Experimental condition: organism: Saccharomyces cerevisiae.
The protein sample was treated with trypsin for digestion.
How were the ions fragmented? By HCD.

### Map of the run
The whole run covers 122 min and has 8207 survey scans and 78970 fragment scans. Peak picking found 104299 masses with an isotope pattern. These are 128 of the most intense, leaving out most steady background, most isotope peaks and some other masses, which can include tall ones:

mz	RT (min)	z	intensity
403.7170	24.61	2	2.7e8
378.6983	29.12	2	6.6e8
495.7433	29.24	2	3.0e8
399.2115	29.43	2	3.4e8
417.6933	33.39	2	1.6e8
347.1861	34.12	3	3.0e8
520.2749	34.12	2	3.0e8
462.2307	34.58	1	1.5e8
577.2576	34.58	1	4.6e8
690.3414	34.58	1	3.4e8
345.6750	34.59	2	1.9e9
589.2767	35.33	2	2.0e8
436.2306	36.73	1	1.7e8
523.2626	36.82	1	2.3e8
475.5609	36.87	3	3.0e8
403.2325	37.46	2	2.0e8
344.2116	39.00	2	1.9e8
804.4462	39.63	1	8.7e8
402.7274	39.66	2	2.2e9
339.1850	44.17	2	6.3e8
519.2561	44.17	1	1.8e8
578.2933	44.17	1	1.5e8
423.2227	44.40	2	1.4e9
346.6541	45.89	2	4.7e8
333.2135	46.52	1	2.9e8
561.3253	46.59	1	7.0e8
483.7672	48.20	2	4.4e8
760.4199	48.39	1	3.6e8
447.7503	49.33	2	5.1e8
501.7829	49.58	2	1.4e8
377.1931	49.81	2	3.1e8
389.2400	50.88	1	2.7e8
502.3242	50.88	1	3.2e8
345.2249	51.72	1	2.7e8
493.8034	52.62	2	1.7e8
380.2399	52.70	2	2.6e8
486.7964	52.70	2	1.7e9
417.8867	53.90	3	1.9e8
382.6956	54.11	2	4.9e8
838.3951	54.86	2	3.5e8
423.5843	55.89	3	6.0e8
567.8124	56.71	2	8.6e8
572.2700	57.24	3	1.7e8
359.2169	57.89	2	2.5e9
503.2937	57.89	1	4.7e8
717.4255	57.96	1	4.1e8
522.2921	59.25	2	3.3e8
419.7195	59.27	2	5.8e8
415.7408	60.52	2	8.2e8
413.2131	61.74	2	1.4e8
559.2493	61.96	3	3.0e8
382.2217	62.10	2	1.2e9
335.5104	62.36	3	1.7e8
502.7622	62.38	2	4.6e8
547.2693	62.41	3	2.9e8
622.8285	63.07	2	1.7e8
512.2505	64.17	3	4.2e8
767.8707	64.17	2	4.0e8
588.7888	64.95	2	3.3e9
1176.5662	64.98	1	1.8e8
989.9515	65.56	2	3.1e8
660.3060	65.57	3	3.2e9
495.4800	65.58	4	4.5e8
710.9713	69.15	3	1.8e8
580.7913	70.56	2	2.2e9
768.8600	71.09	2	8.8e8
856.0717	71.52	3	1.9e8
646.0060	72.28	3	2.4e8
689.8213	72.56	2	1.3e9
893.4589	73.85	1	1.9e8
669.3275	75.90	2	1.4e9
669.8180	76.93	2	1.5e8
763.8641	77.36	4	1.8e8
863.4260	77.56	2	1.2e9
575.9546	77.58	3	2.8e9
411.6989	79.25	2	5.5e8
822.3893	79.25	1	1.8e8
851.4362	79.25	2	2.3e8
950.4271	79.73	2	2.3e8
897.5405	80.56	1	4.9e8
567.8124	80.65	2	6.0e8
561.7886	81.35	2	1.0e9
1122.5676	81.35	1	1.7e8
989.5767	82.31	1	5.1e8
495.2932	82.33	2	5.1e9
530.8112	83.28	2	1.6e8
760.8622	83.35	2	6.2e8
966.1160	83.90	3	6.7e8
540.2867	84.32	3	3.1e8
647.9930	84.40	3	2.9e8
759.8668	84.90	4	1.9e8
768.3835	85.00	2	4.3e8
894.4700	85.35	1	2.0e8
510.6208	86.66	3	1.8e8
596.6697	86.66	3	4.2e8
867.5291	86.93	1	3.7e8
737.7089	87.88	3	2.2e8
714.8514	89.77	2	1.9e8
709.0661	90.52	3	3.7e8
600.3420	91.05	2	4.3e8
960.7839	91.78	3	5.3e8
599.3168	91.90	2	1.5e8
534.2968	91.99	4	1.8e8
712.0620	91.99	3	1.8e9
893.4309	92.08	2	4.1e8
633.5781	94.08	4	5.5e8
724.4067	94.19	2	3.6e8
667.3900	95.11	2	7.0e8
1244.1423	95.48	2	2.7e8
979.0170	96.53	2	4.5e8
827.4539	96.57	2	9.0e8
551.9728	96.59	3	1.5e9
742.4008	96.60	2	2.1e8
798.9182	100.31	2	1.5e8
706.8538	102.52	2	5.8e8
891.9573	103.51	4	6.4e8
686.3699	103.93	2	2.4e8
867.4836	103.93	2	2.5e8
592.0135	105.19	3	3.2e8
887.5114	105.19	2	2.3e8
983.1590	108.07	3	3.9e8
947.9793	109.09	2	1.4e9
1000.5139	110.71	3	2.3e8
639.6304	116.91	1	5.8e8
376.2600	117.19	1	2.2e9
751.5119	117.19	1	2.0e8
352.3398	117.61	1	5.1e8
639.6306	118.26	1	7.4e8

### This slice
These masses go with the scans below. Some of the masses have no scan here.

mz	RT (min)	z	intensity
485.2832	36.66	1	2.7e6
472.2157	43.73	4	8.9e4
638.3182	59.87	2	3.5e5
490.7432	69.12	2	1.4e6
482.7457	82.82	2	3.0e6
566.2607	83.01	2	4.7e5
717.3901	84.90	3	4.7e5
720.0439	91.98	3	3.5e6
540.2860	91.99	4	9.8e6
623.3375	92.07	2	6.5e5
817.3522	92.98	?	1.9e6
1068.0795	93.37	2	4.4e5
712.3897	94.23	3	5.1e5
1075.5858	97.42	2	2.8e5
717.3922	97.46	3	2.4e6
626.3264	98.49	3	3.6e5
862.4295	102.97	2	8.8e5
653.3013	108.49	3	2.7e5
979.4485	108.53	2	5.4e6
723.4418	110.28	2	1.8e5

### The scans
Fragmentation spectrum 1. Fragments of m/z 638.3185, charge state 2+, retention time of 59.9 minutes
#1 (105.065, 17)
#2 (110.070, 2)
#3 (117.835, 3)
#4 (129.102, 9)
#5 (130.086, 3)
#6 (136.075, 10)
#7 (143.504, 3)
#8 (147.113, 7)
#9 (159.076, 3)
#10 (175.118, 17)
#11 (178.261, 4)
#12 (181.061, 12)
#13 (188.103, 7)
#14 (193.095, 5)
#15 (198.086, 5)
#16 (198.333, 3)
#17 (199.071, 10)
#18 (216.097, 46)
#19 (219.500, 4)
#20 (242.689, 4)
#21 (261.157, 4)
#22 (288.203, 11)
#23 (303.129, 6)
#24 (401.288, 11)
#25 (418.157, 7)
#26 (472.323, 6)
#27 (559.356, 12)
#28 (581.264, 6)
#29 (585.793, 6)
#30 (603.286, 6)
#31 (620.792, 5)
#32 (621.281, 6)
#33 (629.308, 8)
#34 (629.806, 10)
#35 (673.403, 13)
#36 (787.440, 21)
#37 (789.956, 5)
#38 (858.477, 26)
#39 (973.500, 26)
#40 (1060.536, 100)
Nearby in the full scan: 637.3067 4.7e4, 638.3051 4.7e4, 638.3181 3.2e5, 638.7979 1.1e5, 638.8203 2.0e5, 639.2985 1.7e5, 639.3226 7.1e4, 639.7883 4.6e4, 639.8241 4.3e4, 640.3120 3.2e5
Candidate: SQSDANNSALLR - 99%
Labelled peaks:
SA internal: 159.076
y1: 175.118
a2: 188.103
b2-H2O: 198.086
b2-NH3: 199.071
b2: 216.097
y2: 288.203
b3: 303.129
y3: 401.288
b4: 418.157
y4: 472.323
y5: 559.356
y11-H2O^2+: 585.793
p-H2O^2+: 629.308
p-NH3^2+: 629.806
y6: 673.403
y7: 787.440
y8: 858.477
y9: 973.500
y10: 1060.536

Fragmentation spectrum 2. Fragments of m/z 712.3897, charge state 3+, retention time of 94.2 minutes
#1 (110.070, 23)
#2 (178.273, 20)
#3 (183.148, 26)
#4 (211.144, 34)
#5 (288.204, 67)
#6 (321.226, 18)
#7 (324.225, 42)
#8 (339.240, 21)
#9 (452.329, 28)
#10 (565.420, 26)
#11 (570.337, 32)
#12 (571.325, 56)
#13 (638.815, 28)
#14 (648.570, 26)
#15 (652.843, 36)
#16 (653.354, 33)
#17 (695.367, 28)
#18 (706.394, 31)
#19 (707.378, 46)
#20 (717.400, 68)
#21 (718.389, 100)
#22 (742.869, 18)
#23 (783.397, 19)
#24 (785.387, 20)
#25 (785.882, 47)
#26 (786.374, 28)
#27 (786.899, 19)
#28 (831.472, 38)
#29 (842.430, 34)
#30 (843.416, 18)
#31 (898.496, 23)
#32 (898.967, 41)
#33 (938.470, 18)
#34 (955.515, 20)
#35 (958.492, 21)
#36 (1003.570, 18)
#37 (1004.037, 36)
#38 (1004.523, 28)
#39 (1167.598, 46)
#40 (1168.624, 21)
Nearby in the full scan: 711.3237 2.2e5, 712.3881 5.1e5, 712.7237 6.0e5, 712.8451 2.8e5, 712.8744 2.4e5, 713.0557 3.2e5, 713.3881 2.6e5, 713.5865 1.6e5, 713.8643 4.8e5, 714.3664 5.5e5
Candidate: KPILISAAEEDHIFPAN(+0.98)LR - 98%
Labelled peaks:
Imm-H: 110.070
PI internal: 211.144
y2: 288.204
b3-H2O: 321.226
b3: 339.240
b4: 452.329
b5: 565.420
y5: 571.325
b12^2+: 652.843
p-H2O^3+: 706.394
y6: 718.389
y14^2+: 785.882
y7: 831.472
y15^2+: 842.430
y16^2+: 898.967
y17^2+: 955.515
y18^2+: 1004.037

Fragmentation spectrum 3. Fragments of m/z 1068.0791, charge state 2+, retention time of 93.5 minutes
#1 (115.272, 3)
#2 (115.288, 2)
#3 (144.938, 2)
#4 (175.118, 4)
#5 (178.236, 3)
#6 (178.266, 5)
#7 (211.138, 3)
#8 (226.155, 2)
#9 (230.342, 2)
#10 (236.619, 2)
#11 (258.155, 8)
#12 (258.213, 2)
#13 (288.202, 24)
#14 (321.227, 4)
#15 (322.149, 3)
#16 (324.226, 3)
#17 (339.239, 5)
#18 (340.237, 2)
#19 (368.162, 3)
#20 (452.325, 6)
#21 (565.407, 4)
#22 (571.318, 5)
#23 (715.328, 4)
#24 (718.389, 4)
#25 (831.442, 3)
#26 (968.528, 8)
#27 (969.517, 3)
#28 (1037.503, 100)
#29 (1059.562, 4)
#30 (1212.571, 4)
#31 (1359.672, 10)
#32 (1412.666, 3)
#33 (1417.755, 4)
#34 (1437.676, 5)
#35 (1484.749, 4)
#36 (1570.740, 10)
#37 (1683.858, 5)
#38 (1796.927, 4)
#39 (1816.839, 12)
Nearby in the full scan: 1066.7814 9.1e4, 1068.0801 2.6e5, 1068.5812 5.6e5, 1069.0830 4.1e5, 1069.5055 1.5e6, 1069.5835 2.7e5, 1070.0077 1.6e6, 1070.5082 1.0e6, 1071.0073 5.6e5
Same neutral mass as scan 2, in a different charge state. The peaks in common include that scan's b3, b4, b5, y2, y5 and y6.
Candidate: KPILISAAEEDHIFPAN(+0.98)LR - 98%
Labelled peaks:
y1: 175.118
b2: 226.155
y2: 288.202
b3-H2O: 321.227
PIL internal: 324.226
b3: 339.239
b4: 452.325
b5: 565.407
y5: 571.318
y6: 718.389
b15^2+: 831.442
y8: 968.528
p-NH3^2+: 1059.562
y12: 1412.666
b13: 1417.755
y14: 1570.740
y15: 1683.858
y16: 1796.927

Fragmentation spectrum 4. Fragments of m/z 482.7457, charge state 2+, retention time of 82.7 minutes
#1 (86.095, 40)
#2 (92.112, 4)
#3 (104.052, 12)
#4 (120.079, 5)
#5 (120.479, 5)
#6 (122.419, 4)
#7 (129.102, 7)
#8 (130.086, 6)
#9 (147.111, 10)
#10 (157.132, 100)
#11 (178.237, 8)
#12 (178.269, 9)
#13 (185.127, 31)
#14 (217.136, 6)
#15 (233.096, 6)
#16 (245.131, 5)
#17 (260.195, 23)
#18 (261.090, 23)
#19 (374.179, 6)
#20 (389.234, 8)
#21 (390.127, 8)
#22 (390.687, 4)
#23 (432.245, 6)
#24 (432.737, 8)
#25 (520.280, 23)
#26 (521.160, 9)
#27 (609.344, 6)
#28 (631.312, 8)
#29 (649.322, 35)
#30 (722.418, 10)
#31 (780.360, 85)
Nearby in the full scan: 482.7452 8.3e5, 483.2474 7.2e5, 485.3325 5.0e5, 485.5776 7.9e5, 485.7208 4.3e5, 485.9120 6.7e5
Candidate: ALMEMELK - 99%
Labelled peaks:
Imm-L/I: 86.095
Imm-M: 104.052
y1-H2O: 129.102
y1-NH3: 130.086
y1: 147.111
a2: 157.132
b2: 185.127
LM-CO internal: 217.136
ME-CO internal: 233.096
LM internal: 245.131
y2: 260.195
ME internal: 261.090
y3: 389.234
y6^2+: 390.687
y4: 520.280
y5-H2O: 631.312
y5: 649.322
y6: 780.360

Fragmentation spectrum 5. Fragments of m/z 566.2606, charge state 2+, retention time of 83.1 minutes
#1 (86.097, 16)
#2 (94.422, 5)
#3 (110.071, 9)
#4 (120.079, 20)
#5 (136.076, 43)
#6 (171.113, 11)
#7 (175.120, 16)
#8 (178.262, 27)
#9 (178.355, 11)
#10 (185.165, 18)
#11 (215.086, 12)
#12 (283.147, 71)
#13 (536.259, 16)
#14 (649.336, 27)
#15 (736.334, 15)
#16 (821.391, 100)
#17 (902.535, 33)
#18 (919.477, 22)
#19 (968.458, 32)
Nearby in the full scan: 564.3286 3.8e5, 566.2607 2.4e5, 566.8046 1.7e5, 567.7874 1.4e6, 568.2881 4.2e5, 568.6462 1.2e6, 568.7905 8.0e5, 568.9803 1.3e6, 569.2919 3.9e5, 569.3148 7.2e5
Candidate: YFGDIEMTR - 99%
Labelled peaks:
Imm-L/I: 86.097
Imm-F: 120.079
Imm-Y: 136.076
y1: 175.120
a2: 283.147
y4: 536.259
y5: 649.336
y7: 821.391
y8: 968.458

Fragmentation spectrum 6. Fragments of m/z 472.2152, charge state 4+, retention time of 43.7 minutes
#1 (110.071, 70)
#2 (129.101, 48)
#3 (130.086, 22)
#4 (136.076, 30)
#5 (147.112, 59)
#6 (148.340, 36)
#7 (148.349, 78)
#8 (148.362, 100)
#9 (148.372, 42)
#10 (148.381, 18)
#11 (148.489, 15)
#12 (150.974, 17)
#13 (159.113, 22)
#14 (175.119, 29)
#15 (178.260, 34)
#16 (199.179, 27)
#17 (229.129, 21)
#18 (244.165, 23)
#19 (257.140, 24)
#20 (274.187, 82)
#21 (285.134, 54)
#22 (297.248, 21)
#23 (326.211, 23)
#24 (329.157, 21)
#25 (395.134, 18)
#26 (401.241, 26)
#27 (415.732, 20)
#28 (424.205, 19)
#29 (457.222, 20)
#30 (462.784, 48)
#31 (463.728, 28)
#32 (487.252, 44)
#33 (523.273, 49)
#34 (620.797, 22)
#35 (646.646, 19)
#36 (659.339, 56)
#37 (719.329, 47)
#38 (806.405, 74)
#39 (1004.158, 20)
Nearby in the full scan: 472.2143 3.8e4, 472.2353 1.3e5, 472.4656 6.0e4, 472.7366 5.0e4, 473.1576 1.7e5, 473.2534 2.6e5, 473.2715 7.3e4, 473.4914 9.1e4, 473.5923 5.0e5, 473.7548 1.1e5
Candidate: none found

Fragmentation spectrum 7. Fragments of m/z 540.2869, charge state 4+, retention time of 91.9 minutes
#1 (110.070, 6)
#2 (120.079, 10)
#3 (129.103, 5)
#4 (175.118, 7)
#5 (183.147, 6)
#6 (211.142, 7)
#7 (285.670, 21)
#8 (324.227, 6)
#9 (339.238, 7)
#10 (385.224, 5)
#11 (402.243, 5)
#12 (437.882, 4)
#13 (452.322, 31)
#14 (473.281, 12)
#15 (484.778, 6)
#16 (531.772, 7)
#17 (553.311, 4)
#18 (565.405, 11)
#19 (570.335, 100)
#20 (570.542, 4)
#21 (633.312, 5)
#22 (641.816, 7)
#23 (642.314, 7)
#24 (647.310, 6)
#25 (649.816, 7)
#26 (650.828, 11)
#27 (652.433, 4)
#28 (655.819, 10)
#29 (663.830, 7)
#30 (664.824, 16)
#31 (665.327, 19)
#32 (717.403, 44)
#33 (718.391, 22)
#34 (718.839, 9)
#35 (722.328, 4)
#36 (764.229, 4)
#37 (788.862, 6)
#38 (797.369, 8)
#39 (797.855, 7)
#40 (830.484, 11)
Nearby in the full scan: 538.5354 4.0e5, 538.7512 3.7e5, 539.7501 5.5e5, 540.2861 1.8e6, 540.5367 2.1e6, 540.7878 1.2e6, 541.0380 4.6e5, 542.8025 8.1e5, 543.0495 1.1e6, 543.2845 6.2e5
Compared with scan 2, the neutral mass is about 22.97 Da heavier. The peaks in common include that scan's b3 and b4. Shifted by that mass, divided by the ion's charge: that scan's y14^2+ to 797.369.
Candidate: KPILISAAEEDHIFPANLR with an aluminium ion in place of three protons (+23.958 Da); the site is not settled - 90%
Labelled peaks:
Imm-H: 110.070
Imm-F: 120.079
y1: 175.118
PI-CO internal: 183.147
PI internal: 211.142
y5^2+: 285.670
PIL internal: 324.227
b3: 339.238
y3: 402.243
b4: 452.322
y4: 473.281
y5-NH3: 553.311
b5: 565.405
y5: 570.335
b6: 652.433
b12-H2O^2+: 655.819
b12^2+: 664.824
b12^2+ 13C: 665.327
y6: 717.403
y14^2+: 797.369
y7: 830.484

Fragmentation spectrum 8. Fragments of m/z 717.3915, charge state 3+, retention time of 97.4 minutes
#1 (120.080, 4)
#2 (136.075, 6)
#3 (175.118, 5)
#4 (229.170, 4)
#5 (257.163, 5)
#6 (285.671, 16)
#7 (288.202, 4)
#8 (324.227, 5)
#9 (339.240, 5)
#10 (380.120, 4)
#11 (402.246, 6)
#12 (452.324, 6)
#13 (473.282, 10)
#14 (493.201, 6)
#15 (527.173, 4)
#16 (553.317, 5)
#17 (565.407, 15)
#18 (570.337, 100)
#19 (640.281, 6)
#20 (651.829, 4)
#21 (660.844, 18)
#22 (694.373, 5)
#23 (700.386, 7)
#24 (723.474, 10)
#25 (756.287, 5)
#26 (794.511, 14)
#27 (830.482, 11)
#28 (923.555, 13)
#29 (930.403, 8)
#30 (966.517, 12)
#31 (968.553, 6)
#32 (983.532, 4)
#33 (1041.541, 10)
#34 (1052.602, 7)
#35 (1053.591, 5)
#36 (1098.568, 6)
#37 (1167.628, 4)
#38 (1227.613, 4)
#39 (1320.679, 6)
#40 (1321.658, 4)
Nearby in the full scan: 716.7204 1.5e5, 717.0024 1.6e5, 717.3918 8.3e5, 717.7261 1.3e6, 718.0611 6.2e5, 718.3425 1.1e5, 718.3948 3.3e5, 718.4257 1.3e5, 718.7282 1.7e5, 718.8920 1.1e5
Compared with scan 7, the neutral mass is about 7.97 Da lighter. The peaks in common include that scan's b4, b5, y1, y3, y4, y5, y5^2+ and y7. Moved by the same mass, divided by the ion's charge: that scan's b12^2+ to 660.844.
Candidate: KPILISAAEEDH(+15.99)IFPANLR - 90%
Labelled peaks:
Imm-F: 120.080
y1: 175.118
y5^2+: 285.671
y2: 288.202
PIL internal: 324.227
b3: 339.240
y3: 402.246
b4: 452.324
y4: 473.282
EEDH(+15.99) internal: 527.173
y5-NH3: 553.317
b5: 565.407
y5: 570.337
b12-H2O^2+: 651.829
b12^2+: 660.844
y6-NH3: 700.386
b7: 723.474
b8: 794.511
y7: 830.482
b9: 923.555
y8-NH3: 966.517
y8: 983.532
b10: 1052.602
y9: 1098.568
b11: 1167.628
y10: 1227.613
b12: 1320.679

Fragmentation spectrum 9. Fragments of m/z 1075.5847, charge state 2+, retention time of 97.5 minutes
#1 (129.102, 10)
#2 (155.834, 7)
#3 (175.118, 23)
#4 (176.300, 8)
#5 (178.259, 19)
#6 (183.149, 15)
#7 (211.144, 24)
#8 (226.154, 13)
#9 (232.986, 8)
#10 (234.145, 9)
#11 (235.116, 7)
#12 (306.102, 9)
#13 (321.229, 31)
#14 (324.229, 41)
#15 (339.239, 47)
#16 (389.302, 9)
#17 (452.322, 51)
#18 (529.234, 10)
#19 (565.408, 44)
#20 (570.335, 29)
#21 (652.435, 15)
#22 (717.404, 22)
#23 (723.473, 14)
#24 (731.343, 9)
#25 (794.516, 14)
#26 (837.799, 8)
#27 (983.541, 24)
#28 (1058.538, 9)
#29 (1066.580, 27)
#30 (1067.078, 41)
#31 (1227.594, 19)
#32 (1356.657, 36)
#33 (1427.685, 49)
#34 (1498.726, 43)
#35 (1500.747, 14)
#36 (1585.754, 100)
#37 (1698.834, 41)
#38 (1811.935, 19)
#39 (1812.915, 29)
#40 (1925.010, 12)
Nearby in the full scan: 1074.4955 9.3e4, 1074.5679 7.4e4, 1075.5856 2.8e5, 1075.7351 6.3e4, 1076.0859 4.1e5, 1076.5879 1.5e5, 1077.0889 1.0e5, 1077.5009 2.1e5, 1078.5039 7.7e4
The same neutral mass as scan 8, at another charge and at about the same time. Recurring here: that scan's b4, b5, b7, b8, y1, y5, y8 and y10.
Candidate: KPILISAAEEDH(+15.99)IFPANLR - 75%
Labelled peaks:
y1: 175.118
PI-CO internal: 183.149
PI internal: 211.144
b2: 226.154
b3-H2O: 321.229
PIL internal: 324.229
b3: 339.239
b4: 452.322
b5: 565.408
y5: 570.335
b6: 652.435
y6: 717.404
b7: 723.473
b8: 794.516
y8: 983.541
p-H2O^2+: 1066.580
p-NH3^2+: 1067.078
y10: 1227.594
y11: 1356.657
y12: 1427.685
y13: 1498.726
y14: 1585.754
y15: 1698.834
y16: 1811.935
y17: 1925.010

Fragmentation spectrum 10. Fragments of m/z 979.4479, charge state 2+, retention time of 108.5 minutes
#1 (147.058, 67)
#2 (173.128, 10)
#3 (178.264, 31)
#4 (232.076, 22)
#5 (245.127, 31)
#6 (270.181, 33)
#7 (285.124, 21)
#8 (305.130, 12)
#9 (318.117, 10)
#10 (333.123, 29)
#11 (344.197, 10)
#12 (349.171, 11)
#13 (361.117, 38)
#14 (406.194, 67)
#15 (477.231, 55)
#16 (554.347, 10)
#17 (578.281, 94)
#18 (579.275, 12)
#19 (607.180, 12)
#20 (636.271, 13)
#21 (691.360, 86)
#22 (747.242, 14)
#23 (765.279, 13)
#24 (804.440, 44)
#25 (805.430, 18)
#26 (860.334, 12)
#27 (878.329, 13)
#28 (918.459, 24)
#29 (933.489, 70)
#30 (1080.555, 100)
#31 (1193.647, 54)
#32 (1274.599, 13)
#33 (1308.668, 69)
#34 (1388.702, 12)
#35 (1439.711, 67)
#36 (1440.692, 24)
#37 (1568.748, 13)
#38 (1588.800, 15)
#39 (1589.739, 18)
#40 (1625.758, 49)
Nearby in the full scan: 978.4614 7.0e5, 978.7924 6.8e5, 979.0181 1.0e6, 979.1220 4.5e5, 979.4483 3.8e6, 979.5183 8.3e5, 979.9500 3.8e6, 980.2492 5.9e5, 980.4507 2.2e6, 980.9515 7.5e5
Candidate: TGC[+71.0371]GEMDLFEILTAGSDK - 90%
Labelled peaks:
GC[+71.0371] internal: 232.076
a3: 305.130
b3: 333.123
y3: 349.171
C[+71.0371]GE internal: 361.117
y4: 406.194
y5: 477.231
y6: 578.281
y7: 691.360
b7-H2O: 747.242
y8: 804.440
b8-H2O: 860.334
b8: 878.329
y9: 933.489
y10: 1080.555
y11: 1193.647
y12: 1308.668
y13: 1439.711
y14: 1568.748
y15: 1625.758

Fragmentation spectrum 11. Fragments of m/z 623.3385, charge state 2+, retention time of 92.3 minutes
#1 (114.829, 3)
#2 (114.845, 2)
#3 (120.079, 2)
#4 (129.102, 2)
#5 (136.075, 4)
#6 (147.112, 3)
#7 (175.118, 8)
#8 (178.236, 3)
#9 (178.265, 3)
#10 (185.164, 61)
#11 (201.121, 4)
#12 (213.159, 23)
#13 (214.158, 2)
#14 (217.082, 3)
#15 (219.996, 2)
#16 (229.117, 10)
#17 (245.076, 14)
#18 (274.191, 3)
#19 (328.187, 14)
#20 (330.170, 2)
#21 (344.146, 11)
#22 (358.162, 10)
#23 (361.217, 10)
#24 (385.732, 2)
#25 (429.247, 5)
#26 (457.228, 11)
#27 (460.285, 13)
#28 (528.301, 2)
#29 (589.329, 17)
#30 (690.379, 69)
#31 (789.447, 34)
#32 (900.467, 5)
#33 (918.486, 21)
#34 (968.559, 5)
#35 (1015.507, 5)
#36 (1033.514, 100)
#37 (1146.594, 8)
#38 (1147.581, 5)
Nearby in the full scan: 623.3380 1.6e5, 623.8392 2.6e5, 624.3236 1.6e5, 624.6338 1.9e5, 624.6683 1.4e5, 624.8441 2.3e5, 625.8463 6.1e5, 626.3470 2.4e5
Candidate: VLDEVTEVSVR - 99%
Labelled peaks:
y1: 175.118
a2: 185.164
VT internal: 201.121
b2: 213.159
DE-CO internal: 217.082
LD internal: 229.117
DE internal: 245.076
y2: 274.191
b3: 328.187
DEV internal: 344.146
LDE internal: 358.162
y3: 361.217
b4: 457.228
y4: 460.285
y5: 589.329
y6: 690.379
y7: 789.447
y8-H2O: 900.467
y8: 918.486
y9-H2O: 1015.507
y9: 1033.514
y10: 1146.594

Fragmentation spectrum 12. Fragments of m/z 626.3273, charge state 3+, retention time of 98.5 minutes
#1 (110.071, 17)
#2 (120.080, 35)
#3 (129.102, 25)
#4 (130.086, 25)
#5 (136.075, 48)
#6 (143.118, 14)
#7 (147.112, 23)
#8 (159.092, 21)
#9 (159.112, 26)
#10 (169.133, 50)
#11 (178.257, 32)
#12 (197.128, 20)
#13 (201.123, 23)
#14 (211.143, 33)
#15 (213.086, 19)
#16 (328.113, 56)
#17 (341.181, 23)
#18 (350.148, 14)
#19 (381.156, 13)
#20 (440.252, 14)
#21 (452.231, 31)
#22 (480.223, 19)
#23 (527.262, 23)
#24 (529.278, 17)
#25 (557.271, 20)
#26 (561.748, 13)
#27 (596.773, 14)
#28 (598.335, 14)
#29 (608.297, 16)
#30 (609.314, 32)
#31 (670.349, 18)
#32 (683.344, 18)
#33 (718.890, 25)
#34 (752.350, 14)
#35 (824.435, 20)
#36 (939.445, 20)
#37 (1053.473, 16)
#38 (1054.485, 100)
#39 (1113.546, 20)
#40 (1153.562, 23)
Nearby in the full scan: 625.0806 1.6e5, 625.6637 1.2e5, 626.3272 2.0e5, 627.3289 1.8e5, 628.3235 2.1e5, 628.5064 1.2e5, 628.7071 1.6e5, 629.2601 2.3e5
Candidate: DPDIPLITDNLSGIEHK - 90%
Labelled peaks:
Imm-H: 110.071
y1-H2O: 129.102
y1-NH3: 130.086
y1: 147.112
b2: 213.086
b3: 328.113
y10^2+: 557.271
y6: 670.349
y13^2+: 718.890
y15-NH3^2+: 824.435
y10: 1113.546

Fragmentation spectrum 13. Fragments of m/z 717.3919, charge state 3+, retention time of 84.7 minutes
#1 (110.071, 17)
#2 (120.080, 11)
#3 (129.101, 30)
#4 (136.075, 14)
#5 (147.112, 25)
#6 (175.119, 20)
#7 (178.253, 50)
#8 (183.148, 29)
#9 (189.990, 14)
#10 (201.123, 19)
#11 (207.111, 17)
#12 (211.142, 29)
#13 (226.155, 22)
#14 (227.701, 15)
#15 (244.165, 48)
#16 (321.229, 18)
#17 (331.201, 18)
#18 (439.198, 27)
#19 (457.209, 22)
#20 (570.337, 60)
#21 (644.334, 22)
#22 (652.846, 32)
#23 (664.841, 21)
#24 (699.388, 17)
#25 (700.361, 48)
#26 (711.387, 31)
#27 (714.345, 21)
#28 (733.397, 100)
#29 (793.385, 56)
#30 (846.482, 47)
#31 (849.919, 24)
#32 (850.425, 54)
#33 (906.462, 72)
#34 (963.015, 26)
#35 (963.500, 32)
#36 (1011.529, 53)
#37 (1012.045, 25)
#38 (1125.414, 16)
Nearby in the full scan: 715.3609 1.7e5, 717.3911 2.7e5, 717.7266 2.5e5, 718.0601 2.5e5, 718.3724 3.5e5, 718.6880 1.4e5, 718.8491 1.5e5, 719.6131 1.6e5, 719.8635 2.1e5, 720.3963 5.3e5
Candidate: no confident match

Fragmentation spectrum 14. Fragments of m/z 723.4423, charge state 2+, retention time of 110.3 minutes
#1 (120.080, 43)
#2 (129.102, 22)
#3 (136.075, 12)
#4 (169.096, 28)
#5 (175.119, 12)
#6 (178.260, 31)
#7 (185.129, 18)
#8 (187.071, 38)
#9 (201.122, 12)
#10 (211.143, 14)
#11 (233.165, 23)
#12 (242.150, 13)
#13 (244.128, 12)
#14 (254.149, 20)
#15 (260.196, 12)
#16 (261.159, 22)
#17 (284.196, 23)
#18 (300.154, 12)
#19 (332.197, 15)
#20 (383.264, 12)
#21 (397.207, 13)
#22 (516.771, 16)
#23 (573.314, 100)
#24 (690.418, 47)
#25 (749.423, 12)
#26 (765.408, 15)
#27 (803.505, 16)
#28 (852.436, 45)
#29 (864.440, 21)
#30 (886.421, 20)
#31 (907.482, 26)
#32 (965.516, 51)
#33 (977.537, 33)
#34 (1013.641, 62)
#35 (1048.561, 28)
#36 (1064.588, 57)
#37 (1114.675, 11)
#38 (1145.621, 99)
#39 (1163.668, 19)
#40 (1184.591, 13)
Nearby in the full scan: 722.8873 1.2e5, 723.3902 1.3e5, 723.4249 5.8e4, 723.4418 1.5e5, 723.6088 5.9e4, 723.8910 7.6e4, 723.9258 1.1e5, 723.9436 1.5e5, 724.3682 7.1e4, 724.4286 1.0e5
Candidate: ALFTPLIPVSFLK - 99%
Labelled peaks:
Imm-F: 120.080
y1-H2O: 129.102
b2: 185.129
y2: 260.196
b3: 332.197
y6: 690.418
y7: 803.505
y9: 1013.641

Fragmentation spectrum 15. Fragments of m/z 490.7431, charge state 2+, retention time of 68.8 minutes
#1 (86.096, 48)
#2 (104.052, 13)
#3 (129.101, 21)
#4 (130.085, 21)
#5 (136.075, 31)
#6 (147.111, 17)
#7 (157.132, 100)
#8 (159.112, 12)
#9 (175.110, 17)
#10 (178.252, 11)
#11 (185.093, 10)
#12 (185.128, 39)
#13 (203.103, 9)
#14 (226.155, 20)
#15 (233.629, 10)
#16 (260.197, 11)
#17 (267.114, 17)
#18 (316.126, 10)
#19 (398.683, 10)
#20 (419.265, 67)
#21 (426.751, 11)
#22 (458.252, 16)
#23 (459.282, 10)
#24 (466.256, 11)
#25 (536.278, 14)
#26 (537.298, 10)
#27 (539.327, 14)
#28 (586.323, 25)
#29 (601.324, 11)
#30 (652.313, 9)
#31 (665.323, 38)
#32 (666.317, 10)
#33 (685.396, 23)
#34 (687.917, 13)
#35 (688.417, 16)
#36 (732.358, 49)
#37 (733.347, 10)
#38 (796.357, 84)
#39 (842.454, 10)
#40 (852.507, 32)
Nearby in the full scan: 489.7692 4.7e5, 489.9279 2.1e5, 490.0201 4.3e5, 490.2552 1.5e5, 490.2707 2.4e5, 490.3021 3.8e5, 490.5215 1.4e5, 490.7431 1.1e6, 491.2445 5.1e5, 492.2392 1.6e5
Relative to scan 4, the neutral mass is about 15.99 Da heavier. Shared peaks include scan 4's b2, y1 and y2. Moved by the same mass, divided by the ion's charge: scan 4's y4 to 536.278, y5 to 665.323, y6 to 796.357, y6^2+ to 398.683.
Candidate: ALMEM(+15.99)ELK - 99%
Labelled peaks:
Imm-L/I: 86.096
Imm-M: 104.052
y1-H2O: 129.101
y1-NH3: 130.085
y1: 147.111
a2: 157.132
b2: 185.128
y2: 260.197
y6^2+: 398.683
y4: 536.278
y5: 665.323
y6-CH4SO: 732.358
y6: 796.357

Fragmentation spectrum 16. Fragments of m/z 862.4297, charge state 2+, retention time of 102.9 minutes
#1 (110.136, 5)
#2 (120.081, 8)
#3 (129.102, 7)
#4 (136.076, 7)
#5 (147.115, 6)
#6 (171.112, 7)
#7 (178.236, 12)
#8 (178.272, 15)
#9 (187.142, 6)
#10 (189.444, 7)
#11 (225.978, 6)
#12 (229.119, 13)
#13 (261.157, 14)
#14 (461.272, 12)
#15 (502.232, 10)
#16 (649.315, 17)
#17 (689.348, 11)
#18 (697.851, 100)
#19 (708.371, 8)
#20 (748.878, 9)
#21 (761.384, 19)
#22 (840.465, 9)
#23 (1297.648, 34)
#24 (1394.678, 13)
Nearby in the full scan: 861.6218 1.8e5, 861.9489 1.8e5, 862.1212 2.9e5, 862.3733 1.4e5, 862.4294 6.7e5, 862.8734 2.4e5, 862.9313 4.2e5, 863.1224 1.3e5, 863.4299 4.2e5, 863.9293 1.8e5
Candidate: IDTPPGTSDEHISINK - 90%
Labelled peaks:
y1-H2O: 129.102
y1: 147.115
b2: 229.119
y2: 261.157
y4: 461.272
y12^2+: 649.315
y13-NH3^2+: 689.348
y13^2+: 697.851
y7: 840.465
y12: 1297.648
y13: 1394.678

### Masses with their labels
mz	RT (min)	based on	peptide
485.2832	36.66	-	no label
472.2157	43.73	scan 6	no label
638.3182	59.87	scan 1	SQSDANNSALLR
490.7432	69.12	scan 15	ALMEM(+15.99)ELK
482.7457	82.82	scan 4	ALMEMELK
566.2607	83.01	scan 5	YFGDIEMTR
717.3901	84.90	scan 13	no label
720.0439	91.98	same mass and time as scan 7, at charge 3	KPILISAAEEDHIFPANLR, carrying an aluminium ion in place of three protons (+23.958 Da) at an undetermined site
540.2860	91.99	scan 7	KPILISAAEEDHIFPANLR + an aluminium ion in place of three protons (+23.958 Da) (site open)
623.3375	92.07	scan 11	VLDEVTEVSVR
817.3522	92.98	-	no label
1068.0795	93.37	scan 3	KPILISAAEEDHIFPAN(+0.98)LR
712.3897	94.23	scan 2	KPILISAAEEDHIFPAN(+0.98)LR
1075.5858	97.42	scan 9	KPILISAAEEDH(+15.99)IFPANLR (uncertain)
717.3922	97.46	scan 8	KPILISAAEEDH(+15.99)IFPANLR
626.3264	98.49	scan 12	DPDIPLITDNLSGIEHK
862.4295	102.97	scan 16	IDTPPGTSDEHISINK
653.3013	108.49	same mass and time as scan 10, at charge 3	TGC[+71.0371]GEMDLFEILTAGSDK
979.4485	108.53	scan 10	TGC[+71.0371]GEMDLFEILTAGSDK
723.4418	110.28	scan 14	ALFTPLIPVSFLK